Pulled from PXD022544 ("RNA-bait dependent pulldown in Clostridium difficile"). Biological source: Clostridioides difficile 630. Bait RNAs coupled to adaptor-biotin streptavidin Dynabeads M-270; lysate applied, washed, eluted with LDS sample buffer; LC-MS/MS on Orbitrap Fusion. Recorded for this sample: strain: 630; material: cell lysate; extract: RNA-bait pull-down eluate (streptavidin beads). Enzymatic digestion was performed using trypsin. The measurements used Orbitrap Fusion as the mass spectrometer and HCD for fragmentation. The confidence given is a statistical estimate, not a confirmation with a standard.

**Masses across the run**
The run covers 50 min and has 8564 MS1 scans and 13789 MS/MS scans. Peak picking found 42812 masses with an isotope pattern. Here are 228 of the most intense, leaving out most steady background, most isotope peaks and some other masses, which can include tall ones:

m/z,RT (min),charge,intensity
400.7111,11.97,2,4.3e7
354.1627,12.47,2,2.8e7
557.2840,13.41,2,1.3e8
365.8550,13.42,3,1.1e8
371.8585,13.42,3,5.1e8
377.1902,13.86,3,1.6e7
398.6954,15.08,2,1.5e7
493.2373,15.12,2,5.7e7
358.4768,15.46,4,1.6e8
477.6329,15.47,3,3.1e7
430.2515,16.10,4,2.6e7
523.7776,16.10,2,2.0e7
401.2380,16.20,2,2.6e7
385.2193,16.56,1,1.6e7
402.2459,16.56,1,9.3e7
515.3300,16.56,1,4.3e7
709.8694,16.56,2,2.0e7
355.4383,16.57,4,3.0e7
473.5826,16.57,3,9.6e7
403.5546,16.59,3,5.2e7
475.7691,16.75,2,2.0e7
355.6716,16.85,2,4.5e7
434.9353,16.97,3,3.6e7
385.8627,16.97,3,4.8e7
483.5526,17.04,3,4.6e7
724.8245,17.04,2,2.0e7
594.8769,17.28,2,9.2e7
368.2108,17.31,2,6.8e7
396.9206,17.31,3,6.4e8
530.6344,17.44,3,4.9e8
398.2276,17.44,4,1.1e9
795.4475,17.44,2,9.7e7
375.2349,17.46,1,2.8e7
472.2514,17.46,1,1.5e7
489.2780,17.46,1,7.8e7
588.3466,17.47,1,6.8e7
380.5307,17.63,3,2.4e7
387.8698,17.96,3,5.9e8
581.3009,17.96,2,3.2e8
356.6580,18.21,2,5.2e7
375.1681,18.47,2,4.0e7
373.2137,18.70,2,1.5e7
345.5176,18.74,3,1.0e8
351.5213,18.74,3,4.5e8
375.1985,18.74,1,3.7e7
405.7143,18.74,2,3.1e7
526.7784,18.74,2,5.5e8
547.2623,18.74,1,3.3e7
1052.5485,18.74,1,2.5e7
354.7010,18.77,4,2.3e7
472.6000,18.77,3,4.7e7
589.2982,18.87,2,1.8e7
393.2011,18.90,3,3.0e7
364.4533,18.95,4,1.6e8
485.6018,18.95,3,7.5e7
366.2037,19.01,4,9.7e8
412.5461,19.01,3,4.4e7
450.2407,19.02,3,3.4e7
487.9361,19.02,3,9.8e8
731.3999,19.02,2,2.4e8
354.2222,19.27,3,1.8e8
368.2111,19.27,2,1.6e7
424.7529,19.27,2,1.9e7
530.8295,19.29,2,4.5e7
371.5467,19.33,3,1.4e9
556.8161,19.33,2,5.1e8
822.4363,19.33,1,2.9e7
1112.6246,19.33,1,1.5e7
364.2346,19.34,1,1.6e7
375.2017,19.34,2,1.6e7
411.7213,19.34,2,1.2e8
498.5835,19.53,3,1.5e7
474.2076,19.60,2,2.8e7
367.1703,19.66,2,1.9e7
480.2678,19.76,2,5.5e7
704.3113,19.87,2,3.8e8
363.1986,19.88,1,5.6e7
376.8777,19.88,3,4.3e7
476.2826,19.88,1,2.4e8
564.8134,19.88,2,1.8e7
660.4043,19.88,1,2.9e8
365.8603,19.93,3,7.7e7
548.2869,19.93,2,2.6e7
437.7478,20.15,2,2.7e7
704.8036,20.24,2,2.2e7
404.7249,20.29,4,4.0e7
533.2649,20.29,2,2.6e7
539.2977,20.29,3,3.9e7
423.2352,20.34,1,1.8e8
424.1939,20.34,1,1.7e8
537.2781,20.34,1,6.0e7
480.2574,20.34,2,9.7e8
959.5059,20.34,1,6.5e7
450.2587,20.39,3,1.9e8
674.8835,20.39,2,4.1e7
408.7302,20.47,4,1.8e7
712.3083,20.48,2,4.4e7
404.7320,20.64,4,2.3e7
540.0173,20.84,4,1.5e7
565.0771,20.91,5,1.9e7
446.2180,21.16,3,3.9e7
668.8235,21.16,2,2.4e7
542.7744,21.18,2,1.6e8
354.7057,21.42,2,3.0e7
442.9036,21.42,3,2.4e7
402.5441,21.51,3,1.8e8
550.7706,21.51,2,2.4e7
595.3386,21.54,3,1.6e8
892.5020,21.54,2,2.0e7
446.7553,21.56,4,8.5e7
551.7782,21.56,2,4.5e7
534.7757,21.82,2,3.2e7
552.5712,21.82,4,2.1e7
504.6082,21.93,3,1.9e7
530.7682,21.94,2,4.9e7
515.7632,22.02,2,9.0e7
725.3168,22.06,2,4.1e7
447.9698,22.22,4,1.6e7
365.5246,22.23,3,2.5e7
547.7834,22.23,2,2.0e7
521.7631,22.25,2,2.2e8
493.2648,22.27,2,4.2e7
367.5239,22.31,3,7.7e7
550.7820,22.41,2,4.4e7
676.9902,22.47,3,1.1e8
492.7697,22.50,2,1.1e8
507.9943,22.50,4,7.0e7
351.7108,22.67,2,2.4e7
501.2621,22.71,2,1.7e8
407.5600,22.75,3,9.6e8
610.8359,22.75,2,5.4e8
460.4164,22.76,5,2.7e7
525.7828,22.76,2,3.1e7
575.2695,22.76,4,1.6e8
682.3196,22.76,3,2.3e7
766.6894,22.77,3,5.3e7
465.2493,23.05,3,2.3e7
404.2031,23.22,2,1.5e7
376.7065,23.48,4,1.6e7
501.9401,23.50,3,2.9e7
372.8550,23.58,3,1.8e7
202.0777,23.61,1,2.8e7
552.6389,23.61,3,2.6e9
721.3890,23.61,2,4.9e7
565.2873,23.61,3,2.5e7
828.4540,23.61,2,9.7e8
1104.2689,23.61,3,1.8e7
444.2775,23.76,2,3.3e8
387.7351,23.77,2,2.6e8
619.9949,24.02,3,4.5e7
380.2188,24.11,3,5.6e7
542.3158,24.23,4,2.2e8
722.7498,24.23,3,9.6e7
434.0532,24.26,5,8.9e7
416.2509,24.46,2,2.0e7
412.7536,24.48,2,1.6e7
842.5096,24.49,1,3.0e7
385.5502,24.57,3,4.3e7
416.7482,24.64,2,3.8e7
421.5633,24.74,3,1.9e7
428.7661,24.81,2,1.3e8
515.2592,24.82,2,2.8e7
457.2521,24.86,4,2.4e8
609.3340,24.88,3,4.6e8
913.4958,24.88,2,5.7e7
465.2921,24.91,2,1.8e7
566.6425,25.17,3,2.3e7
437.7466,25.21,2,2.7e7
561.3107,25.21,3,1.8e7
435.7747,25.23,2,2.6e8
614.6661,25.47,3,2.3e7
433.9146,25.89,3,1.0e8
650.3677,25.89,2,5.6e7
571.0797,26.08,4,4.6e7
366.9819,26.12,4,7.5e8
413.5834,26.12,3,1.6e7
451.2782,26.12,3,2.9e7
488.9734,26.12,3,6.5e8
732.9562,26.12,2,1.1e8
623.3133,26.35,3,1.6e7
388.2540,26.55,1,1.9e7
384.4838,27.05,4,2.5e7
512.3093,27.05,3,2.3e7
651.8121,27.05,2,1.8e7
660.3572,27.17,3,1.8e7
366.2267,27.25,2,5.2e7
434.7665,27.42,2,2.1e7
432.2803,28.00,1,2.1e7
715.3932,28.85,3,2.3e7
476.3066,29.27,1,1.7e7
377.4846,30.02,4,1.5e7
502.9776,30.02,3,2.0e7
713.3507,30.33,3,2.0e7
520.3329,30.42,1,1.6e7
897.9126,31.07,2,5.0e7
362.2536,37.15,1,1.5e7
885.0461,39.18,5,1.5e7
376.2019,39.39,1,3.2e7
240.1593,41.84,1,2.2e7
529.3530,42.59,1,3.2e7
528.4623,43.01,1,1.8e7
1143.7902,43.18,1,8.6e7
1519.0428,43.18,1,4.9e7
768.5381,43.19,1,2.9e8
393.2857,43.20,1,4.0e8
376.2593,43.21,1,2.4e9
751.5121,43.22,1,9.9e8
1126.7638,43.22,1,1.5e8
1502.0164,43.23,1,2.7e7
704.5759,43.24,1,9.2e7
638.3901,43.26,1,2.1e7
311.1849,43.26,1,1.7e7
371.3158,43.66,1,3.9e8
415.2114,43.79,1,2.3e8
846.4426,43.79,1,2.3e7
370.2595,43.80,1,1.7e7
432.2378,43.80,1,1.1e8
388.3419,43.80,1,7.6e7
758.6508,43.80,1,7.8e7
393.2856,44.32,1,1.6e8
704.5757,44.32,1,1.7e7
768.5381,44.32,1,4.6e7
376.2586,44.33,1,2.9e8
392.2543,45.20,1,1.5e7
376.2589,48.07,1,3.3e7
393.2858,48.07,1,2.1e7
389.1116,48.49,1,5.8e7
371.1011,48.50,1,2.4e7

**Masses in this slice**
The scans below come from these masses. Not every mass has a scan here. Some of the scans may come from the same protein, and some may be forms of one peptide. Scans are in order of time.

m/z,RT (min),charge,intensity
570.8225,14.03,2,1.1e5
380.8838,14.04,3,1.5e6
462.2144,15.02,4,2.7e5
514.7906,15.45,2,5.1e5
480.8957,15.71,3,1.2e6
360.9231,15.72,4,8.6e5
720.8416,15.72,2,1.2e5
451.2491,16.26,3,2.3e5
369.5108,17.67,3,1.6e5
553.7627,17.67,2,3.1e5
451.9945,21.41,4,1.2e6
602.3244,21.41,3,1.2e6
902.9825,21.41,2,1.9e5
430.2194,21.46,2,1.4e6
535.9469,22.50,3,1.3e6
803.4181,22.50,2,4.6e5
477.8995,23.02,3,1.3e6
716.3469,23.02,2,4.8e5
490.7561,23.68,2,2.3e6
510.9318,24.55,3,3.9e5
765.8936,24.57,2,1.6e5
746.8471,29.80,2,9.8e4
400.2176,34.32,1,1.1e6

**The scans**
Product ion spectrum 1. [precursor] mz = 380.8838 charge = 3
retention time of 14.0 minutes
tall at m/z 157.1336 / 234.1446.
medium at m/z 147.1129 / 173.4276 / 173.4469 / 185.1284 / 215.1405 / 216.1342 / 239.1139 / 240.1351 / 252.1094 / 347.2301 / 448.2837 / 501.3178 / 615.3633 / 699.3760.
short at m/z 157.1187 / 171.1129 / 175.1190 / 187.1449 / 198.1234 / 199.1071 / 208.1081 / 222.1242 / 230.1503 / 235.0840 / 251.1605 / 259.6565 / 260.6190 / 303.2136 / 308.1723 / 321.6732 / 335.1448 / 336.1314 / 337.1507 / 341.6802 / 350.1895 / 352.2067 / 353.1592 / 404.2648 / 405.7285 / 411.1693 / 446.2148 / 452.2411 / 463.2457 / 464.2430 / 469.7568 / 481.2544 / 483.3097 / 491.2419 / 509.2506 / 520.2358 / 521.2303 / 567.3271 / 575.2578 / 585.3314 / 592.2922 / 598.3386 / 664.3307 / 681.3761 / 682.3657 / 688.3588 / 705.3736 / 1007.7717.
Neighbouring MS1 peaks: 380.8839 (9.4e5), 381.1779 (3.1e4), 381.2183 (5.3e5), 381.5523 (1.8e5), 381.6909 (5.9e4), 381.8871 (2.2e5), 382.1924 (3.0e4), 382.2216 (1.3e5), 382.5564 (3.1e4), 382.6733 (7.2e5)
Candidate: AIEKNHTLSK - 99%
From: Multiprotein-complex assembly TPR repeat-containing protein (CD630_21230, Q185R2)
Ions assigned: 147.11 y1, 234.14 y2, 347.23 y3, 448.28 y4, 585.33 y5, 699.38 y6, 350.19 y6^2, 185.13 b2, 216.13 y2-H2O, 567.33 y5-H2O, 681.38 y6-H2O, 341.68 y6-NH3^2, 405.73 y7-NH3^2, 469.76 y8-H2O^2, 157.13 a2, 187.14 int TL-CO, 215.14 int TL, 239.11 int HT, 252.11 int NH, 335.14 int NHT-H2O, 353.16 int NHT, 481.25 int KNHT

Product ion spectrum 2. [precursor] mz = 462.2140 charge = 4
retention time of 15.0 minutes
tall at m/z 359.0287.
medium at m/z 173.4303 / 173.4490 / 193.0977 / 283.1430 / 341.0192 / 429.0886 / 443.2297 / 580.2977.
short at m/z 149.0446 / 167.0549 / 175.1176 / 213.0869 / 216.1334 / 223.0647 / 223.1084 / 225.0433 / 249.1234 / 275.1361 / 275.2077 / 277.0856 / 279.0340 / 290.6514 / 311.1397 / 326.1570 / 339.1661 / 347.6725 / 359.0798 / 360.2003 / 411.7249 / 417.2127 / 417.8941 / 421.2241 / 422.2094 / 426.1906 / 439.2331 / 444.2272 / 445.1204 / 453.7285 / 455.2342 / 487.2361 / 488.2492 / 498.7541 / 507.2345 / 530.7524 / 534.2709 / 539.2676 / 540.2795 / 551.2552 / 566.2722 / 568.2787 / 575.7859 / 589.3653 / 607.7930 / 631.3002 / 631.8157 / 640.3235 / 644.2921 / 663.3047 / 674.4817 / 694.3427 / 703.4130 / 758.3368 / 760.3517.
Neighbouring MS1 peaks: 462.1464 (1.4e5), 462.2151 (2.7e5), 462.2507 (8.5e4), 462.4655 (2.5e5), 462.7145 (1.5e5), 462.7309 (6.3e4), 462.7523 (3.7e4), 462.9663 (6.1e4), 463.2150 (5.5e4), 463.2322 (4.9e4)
Candidate: KYFEM[Oxidation]ASSKNHM[Oxidation]NAR - 90%
From: Multiprotein-complex assembly TPR repeat-containing protein (CD630_21230, Q185R2)
Ions assigned: 175.12 y1, 360.20 y3, 507.23 y4, 644.29 y5, 758.34 y6, 487.24 y8^2, 530.75 y9^2, 566.27 y10^2, 439.23 b3, 568.28 b4, 580.30 y5-CH4SO, 694.34 y6-CH4SO, 455.23 y8-CH4SO^2, 498.75 y9-CH4SO^2, 534.27 y10-CH4SO^2, 275.14 b2-NH3, 421.22 b3-H2O, 422.21 b3-NH3, 551.26 b4-NH3, 540.28 a4

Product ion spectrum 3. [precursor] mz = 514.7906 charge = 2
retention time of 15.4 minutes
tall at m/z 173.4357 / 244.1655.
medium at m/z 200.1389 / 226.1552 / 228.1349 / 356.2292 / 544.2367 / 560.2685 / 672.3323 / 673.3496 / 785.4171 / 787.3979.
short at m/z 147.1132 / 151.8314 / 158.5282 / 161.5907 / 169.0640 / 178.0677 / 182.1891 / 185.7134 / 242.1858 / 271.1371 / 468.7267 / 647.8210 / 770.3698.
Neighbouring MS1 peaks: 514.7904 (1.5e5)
Candidate: IKNISNDPK - 99%
From: Multiprotein-complex assembly TPR repeat-containing protein (CD630_21230, Q185R2)
Ions assigned: 147.11 y1, 244.17 y2, 560.27 y5, 673.35 y6, 787.40 y7, 242.19 b2, 356.23 b3, 785.42 b7, 770.37 y7-NH3, 226.16 b4-H2O^2, 200.14 int NI-CO, 228.13 int NI

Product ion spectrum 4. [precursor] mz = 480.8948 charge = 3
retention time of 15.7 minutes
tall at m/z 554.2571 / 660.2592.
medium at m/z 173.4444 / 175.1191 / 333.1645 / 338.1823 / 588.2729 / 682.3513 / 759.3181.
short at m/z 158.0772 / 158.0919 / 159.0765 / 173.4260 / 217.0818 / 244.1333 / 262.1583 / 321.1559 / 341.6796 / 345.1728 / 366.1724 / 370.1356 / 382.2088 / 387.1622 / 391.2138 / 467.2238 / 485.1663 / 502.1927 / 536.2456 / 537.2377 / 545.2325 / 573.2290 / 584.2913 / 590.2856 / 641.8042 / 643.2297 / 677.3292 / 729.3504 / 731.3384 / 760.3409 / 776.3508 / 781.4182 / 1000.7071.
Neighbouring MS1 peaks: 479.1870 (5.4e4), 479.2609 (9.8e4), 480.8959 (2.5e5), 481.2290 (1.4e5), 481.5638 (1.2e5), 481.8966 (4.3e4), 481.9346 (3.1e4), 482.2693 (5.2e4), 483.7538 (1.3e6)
Candidate: SADRDDVKSEYR - 99%
From: Multiprotein-complex assembly TPR repeat-containing protein (CD630_21230, Q185R2)
Ions assigned: 175.12 y1, 338.18 y2, 467.22 y3, 554.26 y4, 682.35 y5, 341.68 y5^2, 781.42 y6, 391.21 y6^2, 584.29 y9^2, 641.80 y10^2, 677.33 y11^2, 159.08 b2, 545.23 b5, 660.26 b6, 158.09 y1-NH3, 321.16 y2-NH3, 536.25 y4-H2O, 333.16 y5-NH3^2, 382.21 y6-H2O^2, 643.23 b6-NH3, 217.08 int SE, 387.16 int DRD, 502.19 int DRDD

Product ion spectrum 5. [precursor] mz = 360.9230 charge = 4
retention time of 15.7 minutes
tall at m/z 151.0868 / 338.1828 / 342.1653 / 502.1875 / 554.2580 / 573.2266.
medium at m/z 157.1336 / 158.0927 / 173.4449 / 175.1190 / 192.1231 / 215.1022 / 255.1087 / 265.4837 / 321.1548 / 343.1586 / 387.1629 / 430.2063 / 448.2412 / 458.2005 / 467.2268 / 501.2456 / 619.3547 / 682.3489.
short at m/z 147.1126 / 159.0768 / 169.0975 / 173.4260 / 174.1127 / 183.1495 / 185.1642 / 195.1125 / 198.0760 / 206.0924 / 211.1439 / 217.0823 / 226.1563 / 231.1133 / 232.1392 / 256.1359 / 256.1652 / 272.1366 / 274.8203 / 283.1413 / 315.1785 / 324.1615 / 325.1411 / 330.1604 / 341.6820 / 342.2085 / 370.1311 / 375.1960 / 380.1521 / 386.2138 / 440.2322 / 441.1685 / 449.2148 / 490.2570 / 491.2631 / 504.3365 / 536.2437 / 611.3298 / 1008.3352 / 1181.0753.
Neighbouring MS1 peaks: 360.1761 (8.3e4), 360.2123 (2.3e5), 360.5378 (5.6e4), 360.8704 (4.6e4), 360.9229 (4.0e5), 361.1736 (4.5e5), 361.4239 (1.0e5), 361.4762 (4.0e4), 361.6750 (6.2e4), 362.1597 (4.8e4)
The same neutral mass as scan 4, at another charge and at about the same time. The peaks in common include scan 4's b2, y1, y2, y3, y4, y5 and y5^2.
Candidate: SADRDDVKSEYR - 99%
From: Multiprotein-complex assembly TPR repeat-containing protein (CD630_21230, Q185R2)
Ions assigned: 175.12 y1, 338.18 y2, 467.23 y3, 554.26 y4, 682.35 y5, 341.68 y5^2, 159.08 b2, 430.21 b4, 158.09 y1-NH3, 321.15 y2-NH3, 449.21 y3-H2O, 536.24 y4-H2O, 387.16 int DRD, 458.20 int ADRD, 502.19 int DRDD

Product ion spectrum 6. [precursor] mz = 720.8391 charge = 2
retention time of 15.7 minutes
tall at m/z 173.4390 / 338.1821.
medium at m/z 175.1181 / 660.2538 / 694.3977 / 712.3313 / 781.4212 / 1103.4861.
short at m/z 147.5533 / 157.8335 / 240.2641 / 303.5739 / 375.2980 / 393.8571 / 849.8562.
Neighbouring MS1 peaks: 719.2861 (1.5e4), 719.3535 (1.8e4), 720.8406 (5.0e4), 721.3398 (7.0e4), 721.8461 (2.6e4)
Same neutral mass as scan 4, at another charge and at about the same time. Recurring here: that scan's b6, y1, y2 and y6.
Candidate: SADRDDVKSEYR - 90%
From: Multiprotein-complex assembly TPR repeat-containing protein (CD630_21230, Q185R2)
Ions assigned: 175.12 y1, 338.18 y2, 781.42 y6, 660.25 b6, 1103.49 b10, 712.33 prec-NH3^2

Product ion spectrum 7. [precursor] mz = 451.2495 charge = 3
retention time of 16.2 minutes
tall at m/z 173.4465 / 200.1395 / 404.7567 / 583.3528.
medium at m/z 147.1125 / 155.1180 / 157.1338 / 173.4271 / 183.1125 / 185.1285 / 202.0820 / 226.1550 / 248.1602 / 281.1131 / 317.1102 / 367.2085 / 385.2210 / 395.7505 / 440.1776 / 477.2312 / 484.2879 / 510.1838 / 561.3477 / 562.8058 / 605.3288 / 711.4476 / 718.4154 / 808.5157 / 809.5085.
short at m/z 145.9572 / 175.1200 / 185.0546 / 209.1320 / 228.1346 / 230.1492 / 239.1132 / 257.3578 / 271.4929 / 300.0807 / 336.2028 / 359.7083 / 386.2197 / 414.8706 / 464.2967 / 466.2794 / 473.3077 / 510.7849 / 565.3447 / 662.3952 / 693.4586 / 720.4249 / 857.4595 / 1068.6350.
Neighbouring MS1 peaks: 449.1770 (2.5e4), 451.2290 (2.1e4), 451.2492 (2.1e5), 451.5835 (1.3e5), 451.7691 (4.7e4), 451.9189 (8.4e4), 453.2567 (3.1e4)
Candidate: NISNDPKVVHTK - 99%
From: Multiprotein-complex assembly TPR repeat-containing protein (CD630_21230, Q185R2)
Ions assigned: 147.11 y1, 248.16 y2, 385.22 y3, 484.29 y4, 583.35 y5, 711.45 y6, 808.52 y7, 404.76 y7^2, 562.81 y10^2, 228.13 b2, 230.15 y2-H2O, 367.21 y3-H2O, 466.28 y4-H2O, 565.34 y5-H2O, 395.75 y7-H2O^2, 510.78 y9-NH3^2, 200.14 a2, 202.08 int SN, 226.16 int PK, 239.11 int HT, 317.11 int SND, 336.20 int VVH, 464.30 int KVVH, 561.35 int PKVVH, 662.40 int PKVVHT

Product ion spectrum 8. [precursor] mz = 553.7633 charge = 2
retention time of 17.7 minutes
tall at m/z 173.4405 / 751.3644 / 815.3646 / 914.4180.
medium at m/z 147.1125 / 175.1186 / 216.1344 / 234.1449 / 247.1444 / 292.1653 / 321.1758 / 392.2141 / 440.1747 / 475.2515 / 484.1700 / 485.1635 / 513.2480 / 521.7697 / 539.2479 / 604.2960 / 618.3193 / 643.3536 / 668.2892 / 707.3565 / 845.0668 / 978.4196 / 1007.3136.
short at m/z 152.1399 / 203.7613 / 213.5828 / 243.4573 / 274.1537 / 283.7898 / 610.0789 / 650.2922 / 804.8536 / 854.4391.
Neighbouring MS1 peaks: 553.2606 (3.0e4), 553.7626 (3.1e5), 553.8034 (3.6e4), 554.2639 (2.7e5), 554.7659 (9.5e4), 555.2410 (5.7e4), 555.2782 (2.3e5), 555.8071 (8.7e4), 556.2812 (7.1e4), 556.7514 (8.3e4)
Candidate: KYFEM[Oxidation]ASSK - 99%
From: Multiprotein-complex assembly TPR repeat-containing protein (CD630_21230, Q185R2)
Ions assigned: 147.11 y1, 234.14 y2, 321.18 y3, 392.21 y4, 539.25 y5, 668.29 y6, 815.36 y7, 978.42 y8, 292.17 b2, 216.13 y2-H2O, 475.25 y5-CH4SO, 604.30 y6-CH4SO, 751.36 y7-CH4SO, 914.42 y8-CH4SO, 274.15 b2-H2O

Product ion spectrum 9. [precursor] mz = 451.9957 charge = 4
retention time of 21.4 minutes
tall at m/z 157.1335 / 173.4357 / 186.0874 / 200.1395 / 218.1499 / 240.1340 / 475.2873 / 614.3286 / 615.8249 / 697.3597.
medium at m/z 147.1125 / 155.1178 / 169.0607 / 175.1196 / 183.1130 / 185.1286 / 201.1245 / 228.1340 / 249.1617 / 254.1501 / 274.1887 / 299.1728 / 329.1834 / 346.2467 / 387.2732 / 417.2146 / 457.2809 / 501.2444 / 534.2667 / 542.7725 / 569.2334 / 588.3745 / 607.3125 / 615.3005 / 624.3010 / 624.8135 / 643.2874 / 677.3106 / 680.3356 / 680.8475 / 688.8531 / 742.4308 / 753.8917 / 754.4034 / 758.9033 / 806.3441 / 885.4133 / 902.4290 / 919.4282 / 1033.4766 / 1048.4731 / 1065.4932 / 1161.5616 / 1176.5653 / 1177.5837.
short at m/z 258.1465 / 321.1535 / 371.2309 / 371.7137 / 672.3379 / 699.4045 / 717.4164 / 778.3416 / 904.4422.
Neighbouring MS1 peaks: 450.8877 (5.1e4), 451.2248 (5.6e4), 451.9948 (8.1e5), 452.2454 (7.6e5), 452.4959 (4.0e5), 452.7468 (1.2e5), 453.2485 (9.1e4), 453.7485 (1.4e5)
Candidate: LANLYNRENEIEKAK - 99%
From: Multiprotein-complex assembly TPR repeat-containing protein (CD630_21230, Q185R2)
Ions assigned: 147.11 y1, 218.15 y2, 346.25 y3, 475.29 y4, 588.37 y5, 717.42 y6, 615.82 y10^2, 697.36 y11^2, 753.89 y12^2, 185.13 b2, 299.17 b3, 200.14 y2-H2O, 201.12 y2-NH3, 457.28 y4-H2O, 699.40 y6-H2O, 607.31 y10-NH3^2, 688.85 y11-NH3^2, 672.34 b6-NH3, 157.13 a2, 329.18 int EKA, 371.23 int IEK

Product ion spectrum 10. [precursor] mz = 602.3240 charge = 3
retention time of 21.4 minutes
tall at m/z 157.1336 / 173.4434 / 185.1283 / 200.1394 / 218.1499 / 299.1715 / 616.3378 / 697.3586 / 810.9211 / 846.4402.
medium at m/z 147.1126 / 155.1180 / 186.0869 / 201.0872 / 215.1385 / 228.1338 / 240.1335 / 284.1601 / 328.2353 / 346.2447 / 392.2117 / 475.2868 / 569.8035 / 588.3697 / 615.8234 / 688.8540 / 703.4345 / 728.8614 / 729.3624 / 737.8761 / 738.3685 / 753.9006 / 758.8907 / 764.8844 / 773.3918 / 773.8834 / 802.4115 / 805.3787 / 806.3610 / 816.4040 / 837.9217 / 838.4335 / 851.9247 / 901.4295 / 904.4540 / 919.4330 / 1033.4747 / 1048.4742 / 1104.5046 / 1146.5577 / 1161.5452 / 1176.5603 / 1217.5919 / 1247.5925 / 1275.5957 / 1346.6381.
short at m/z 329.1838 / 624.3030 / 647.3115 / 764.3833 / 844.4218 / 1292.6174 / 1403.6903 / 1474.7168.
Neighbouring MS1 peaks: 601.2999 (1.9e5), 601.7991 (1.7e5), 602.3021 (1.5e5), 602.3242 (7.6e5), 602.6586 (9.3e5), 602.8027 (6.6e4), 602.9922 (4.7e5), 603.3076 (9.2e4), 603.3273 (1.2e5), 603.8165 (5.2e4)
The same neutral mass as scan 9, in a different charge state and at about the same time. Shared peaks include that scan's y1, y2, y3, y4, y5, y10^2, y11^2 and y12^2.
Candidate: LANLYNRENEIEKAK - 99%
From: Multiprotein-complex assembly TPR repeat-containing protein (CD630_21230, Q185R2)
Ions assigned: 147.11 y1, 218.15 y2, 346.24 y3, 475.29 y4, 588.37 y5, 615.82 y10^2, 697.36 y11^2, 753.90 y12^2, 810.92 y13^2, 846.44 y14^2, 185.13 b2, 299.17 b3, 1217.59 b10, 200.14 y2-H2O, 328.24 y3-H2O, 802.41 y13-NH3^2, 837.92 y14-NH3^2, 157.13 a2, 186.09 int AN, 228.13 int NL, 329.18 int EKA

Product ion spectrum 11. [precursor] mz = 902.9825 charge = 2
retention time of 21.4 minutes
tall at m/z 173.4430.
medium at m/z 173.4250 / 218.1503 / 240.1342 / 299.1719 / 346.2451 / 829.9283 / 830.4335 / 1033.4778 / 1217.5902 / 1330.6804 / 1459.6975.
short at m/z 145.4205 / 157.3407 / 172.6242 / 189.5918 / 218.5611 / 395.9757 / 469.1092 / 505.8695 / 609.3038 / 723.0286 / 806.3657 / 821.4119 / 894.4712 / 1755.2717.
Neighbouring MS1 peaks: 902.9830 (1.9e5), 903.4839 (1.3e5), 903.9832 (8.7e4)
Same neutral mass as scan 10, at another charge and at about the same time. Recurring here: scan 10's b3, b10, y2 and y3.
Candidate: LANLYNRENEIEKAK - 90%
From: Multiprotein-complex assembly TPR repeat-containing protein (CD630_21230, Q185R2)
Ions assigned: 218.15 y2, 346.25 y3, 299.17 b3, 1217.59 b10, 609.30 b10^2, 1330.68 b11, 829.93 b14^2, 821.41 b14-NH3^2, 894.47 prec-NH3^2, 830.43 b14^2 iso1

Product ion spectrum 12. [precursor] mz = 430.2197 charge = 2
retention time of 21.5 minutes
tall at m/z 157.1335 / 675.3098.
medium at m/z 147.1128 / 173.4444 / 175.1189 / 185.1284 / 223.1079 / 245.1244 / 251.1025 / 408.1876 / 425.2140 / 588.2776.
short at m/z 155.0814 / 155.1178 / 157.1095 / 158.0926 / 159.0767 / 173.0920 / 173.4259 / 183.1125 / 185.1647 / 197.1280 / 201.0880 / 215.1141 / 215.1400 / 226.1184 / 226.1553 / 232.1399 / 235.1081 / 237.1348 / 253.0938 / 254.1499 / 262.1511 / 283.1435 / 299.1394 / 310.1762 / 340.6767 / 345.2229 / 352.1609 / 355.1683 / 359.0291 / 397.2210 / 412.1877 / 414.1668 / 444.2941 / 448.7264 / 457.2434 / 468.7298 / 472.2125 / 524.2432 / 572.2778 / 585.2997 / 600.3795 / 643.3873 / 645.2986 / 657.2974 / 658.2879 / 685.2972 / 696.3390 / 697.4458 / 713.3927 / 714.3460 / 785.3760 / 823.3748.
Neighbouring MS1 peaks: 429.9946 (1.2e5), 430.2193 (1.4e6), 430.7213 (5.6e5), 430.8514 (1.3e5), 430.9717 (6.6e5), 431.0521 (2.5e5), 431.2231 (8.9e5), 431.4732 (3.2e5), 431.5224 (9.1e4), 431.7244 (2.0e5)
Candidate: AISYYSR - 99%
From: Multiprotein-complex assembly TPR repeat-containing protein (CD630_21230, Q185R2)
Ions assigned: 175.12 y1, 262.15 y2, 425.21 y3, 588.28 y4, 675.31 y5, 185.13 b2, 157.11 y1-H2O, 158.09 y1-NH3, 245.12 y2-NH3, 408.19 y3-NH3, 657.30 y5-H2O, 658.29 y5-NH3, 254.15 b3-H2O, 157.13 a2, 223.11 int SY-CO, 251.10 int SY, 414.17 int SYY

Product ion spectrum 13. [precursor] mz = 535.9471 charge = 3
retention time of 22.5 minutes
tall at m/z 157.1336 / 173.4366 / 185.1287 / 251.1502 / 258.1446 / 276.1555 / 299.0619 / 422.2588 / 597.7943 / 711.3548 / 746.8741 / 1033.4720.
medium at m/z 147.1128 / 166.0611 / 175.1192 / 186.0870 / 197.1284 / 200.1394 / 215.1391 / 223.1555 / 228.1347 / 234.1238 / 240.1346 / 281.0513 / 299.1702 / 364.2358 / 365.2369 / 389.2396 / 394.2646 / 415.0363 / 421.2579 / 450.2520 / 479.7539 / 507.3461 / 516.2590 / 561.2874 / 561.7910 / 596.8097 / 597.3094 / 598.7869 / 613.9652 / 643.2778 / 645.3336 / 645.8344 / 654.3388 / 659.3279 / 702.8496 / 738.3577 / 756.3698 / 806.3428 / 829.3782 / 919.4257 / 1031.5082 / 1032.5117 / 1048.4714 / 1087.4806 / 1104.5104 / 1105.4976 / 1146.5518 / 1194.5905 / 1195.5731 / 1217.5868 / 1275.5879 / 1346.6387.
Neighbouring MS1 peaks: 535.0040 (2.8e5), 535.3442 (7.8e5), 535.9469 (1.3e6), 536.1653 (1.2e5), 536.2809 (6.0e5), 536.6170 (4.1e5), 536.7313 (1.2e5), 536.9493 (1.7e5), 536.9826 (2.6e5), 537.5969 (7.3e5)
Against scan 10, the neutral mass is about 199.13 Da lighter. Shared peaks include that scan's b2, b3, b10 and y1. Moved by the same mass, divided by the ion's charge: that scan's y4 to 276.16 (y2 here), y5 to 389.24 (y3 here), y10^2 to 516.26 (y8^2 here), y11^2 to 597.79 (y9^2 here), y12^2 to 654.34 (y10^2 here).
Candidate: LANLYNRENEIEK - 99%
From: Multiprotein-complex assembly TPR repeat-containing protein (CD630_21230, Q185R2)
Ions assigned: 147.11 y1, 276.16 y2, 389.24 y3, 1031.51 y8, 516.26 y8^2, 597.79 y9^2, 654.34 y10^2, 711.35 y11^2, 746.87 y12^2, 185.13 b2, 299.17 b3, 1217.59 b10, 258.14 y2-H2O, 645.33 y10-H2O^2, 738.36 y12-NH3^2, 157.13 a2

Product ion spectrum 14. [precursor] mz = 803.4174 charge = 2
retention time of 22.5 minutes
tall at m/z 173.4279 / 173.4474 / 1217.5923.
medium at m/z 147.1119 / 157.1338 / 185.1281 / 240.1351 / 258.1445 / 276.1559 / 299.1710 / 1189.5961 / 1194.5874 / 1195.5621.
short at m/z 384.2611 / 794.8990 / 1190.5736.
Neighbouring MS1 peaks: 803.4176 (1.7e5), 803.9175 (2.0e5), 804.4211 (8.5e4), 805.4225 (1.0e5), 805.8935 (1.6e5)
The same neutral mass as scan 13, at another charge and at about the same time. Recurring here: that scan's b2, b3, b10, y1 and y2.
Candidate: LANLYNRENEIEK - 99%
From: Multiprotein-complex assembly TPR repeat-containing protein (CD630_21230, Q185R2)
Ions assigned: 147.11 y1, 276.16 y2, 1194.59 y9, 185.13 b2, 299.17 b3, 1217.59 b10, 258.14 y2-H2O, 157.13 a2, 1189.60 a10, 794.90 prec-NH3^2

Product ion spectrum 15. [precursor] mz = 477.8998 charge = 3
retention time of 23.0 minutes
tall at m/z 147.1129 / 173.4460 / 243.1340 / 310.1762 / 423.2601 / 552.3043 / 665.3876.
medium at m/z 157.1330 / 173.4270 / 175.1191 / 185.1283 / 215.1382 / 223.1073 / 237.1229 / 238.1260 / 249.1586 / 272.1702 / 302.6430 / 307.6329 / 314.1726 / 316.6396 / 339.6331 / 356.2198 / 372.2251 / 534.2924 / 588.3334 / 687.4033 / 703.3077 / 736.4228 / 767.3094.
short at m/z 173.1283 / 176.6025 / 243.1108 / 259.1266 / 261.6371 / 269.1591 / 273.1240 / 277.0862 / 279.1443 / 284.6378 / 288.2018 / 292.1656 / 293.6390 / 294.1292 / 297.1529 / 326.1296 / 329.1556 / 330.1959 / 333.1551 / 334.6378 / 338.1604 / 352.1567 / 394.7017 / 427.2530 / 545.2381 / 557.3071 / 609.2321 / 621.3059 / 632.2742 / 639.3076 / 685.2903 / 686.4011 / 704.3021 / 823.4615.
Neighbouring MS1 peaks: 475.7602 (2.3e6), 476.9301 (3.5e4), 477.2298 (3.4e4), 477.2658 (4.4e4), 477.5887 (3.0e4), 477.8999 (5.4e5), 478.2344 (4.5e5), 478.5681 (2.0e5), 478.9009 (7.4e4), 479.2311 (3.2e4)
Candidate: M[Oxidation]GKM[Oxidation]ESAIELYK - 99%
From: Multiprotein-complex assembly TPR repeat-containing protein (CD630_21230, Q185R2)
Ions assigned: 147.11 y1, 310.18 y2, 423.26 y3, 552.30 y4, 665.39 y5, 736.42 y6, 823.46 y7, 333.16 b3, 609.23 b5, 767.31 b7, 292.17 y2-H2O, 534.29 y4-H2O, 269.16 b3-CH4SO, 545.24 b5-CH4SO, 632.27 b6-CH4SO, 339.63 b6-H2O^2, 703.31 b7-CH4SO, 157.13 int AI-CO, 185.13 int AI, 215.14 int IE-CO, 243.13 int IE, 277.09 int M[Oxidation]E, 314.17 int AIE, 356.22 int IEL, 427.25 int AIEL

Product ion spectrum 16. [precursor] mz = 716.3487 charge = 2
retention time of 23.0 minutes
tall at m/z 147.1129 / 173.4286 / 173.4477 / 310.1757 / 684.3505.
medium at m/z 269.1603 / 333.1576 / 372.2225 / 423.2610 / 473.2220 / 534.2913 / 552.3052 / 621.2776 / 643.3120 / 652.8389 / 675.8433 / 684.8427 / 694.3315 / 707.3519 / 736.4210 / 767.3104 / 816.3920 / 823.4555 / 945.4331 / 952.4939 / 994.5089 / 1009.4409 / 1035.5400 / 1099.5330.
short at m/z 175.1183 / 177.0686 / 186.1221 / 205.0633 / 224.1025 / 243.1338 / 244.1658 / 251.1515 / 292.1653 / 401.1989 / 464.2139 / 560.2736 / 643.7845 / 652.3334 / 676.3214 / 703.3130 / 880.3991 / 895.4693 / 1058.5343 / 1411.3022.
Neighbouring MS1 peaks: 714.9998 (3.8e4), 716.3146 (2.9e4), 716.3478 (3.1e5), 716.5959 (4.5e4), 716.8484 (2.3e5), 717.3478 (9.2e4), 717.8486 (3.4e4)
The same neutral mass as scan 15, at another charge and at about the same time. Shared peaks include scan 15's b3, b7, y1, y2, y3, y4, y6 and y7.
Candidate: M[Oxidation]GKM[Oxidation]ESAIELYK - 99%
From: Multiprotein-complex assembly TPR repeat-containing protein (CD630_21230, Q185R2)
Ions assigned: 147.11 y1, 310.18 y2, 423.26 y3, 552.31 y4, 736.42 y6, 823.46 y7, 952.49 y8, 1099.53 y9, 205.06 b2, 333.16 b3, 767.31 b7, 880.40 b8, 1009.44 b9, 292.17 y2-H2O, 534.29 y4-H2O, 1035.54 y9-CH4SO, 269.16 b3-CH4SO, 816.39 b8-CH4SO, 945.43 b9-CH4SO, 177.07 a2, 684.35 prec-CH4SO^2, 707.35 prec-H2O^2

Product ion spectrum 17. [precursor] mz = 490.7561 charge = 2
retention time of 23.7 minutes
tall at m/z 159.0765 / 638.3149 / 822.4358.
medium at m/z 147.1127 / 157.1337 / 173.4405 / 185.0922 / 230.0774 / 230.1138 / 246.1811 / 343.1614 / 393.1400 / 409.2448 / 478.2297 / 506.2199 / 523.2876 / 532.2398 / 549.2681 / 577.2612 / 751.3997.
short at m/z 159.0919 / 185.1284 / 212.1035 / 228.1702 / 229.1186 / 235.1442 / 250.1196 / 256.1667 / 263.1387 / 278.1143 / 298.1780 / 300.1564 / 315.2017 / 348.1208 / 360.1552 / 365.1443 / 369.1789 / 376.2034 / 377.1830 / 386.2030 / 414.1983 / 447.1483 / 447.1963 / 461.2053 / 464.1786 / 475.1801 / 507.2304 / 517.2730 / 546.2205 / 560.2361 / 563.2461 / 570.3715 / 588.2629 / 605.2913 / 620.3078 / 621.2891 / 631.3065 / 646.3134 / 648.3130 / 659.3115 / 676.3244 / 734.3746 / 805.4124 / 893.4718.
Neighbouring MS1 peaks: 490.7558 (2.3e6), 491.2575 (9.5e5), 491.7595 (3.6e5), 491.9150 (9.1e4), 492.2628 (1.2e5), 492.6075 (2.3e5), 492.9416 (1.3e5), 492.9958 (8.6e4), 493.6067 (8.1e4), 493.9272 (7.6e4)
Candidate: SAALDNYVK - 99%
From: Multiprotein-complex assembly TPR repeat-containing protein (CD630_21230, Q185R2)
Ions assigned: 147.11 y1, 246.18 y2, 409.24 y3, 523.29 y4, 638.31 y5, 751.40 y6, 376.20 y6^2, 822.44 y7, 893.47 y8, 159.08 b2, 230.11 b3, 228.17 y2-H2O, 620.31 y5-H2O, 621.29 y5-NH3, 734.37 y6-NH3, 805.41 y7-NH3, 212.10 b3-H2O, 157.13 int AL-CO, 185.13 int AL, 229.12 int LD, 230.08 int DN, 235.14 int YV-CO, 250.12 int NY-CO, 256.17 int AAL, 263.14 int YV, 278.11 int NY, 300.16 int ALD, 343.16 int LDN, 377.18 int NYV, 393.14 int DNY, 414.20 int ALDN

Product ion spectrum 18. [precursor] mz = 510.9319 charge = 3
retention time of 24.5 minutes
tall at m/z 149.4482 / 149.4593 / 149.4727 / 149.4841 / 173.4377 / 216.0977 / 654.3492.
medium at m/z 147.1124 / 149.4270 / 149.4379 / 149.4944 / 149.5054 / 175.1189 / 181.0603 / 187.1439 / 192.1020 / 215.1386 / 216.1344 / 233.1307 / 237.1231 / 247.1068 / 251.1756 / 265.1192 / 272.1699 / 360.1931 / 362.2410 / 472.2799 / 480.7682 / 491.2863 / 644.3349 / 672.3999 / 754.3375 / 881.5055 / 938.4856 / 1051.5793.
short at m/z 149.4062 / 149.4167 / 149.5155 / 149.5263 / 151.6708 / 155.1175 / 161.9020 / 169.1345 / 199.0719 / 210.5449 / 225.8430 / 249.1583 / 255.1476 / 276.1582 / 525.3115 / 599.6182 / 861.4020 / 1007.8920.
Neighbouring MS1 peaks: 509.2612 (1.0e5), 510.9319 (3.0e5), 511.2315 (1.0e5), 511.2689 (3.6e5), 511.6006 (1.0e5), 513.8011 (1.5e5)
Candidate: SQYTLGNIYESKK - 99%
From: Multiprotein-complex assembly TPR repeat-containing protein (CD630_21230, Q185R2)
Ions assigned: 147.11 y1, 362.24 y3, 491.29 y4, 654.35 y5, 938.49 y8, 1051.58 y9, 216.10 b2, 199.07 b2-NH3

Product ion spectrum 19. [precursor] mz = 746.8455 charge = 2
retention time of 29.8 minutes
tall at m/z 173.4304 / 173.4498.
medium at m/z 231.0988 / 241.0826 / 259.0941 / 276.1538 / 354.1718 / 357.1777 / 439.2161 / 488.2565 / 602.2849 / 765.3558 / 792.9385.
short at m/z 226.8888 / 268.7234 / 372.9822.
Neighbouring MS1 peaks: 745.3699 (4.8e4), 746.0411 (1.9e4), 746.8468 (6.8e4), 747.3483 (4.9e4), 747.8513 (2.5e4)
Candidate: EELGDAIYYYEK - 90%
From: Multiprotein-complex assembly TPR repeat-containing protein (CD630_21230, Q185R2)
Ions assigned: 276.15 y2, 439.22 y3, 602.28 y4, 765.36 y5, 259.09 b2, 241.08 b2-H2O, 354.17 b3-H2O, 231.10 a2, 357.18 int LGDA

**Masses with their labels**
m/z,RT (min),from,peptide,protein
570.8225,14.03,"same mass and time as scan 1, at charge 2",AIEKNHTLSK,Multiprotein-complex assembly TPR repeat-containing protein (Q185R2)
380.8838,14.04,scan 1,AIEKNHTLSK,Multiprotein-complex assembly TPR repeat-containing protein (Q185R2)
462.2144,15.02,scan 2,KYFEM[Oxidation]ASSKNHM[Oxidation]NAR,Multiprotein-complex assembly TPR repeat-containing protein (Q185R2)
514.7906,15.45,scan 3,IKNISNDPK,Multiprotein-complex assembly TPR repeat-containing protein (Q185R2)
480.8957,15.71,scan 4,SADRDDVKSEYR,Multiprotein-complex assembly TPR repeat-containing protein (Q185R2)
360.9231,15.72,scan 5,SADRDDVKSEYR,Multiprotein-complex assembly TPR repeat-containing protein (Q185R2)
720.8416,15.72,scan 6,SADRDDVKSEYR,Multiprotein-complex assembly TPR repeat-containing protein (Q185R2)
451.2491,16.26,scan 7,NISNDPKVVHTK,Multiprotein-complex assembly TPR repeat-containing protein (Q185R2)
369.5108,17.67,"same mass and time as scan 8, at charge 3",KYFEM[Oxidation]ASSK,Multiprotein-complex assembly TPR repeat-containing protein (Q185R2)
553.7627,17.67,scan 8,KYFEM[Oxidation]ASSK,Multiprotein-complex assembly TPR repeat-containing protein (Q185R2)
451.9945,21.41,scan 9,LANLYNRENEIEKAK,Multiprotein-complex assembly TPR repeat-containing protein (Q185R2)
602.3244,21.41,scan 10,LANLYNRENEIEKAK,Multiprotein-complex assembly TPR repeat-containing protein (Q185R2)
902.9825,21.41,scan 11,LANLYNRENEIEKAK,Multiprotein-complex assembly TPR repeat-containing protein (Q185R2)
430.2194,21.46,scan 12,AISYYSR,Multiprotein-complex assembly TPR repeat-containing protein (Q185R2)
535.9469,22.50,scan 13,LANLYNRENEIEK,Multiprotein-complex assembly TPR repeat-containing protein (Q185R2)
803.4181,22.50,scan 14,LANLYNRENEIEK,Multiprotein-complex assembly TPR repeat-containing protein (Q185R2)
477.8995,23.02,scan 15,M[Oxidation]GKM[Oxidation]ESAIELYK,Multiprotein-complex assembly TPR repeat-containing protein (Q185R2)
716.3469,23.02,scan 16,M[Oxidation]GKM[Oxidation]ESAIELYK,Multiprotein-complex assembly TPR repeat-containing protein (Q185R2)
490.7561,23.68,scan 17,SAALDNYVK,Multiprotein-complex assembly TPR repeat-containing protein (Q185R2)
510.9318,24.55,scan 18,SQYTLGNIYESKK,Multiprotein-complex assembly TPR repeat-containing protein (Q185R2)
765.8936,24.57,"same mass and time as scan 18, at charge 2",SQYTLGNIYESKK,Multiprotein-complex assembly TPR repeat-containing protein (Q185R2)
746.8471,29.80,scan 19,EELGDAIYYYEK,Multiprotein-complex assembly TPR repeat-containing protein (Q185R2)
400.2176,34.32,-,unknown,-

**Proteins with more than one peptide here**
- Scans 1, 2, 3, 4, 5, 6, 7, 8, 9, 10, 11, 12, 13, 14, 15, 16, 17, 18 and 19: 13 peptides of Multiprotein-complex assembly TPR repeat-containing protein (CD630_21230, Q185R2). These scans cover residues 11-24, 31-64, 236-247, 256-277, 280-294, 357-363 and 421-435 of its 623 residues.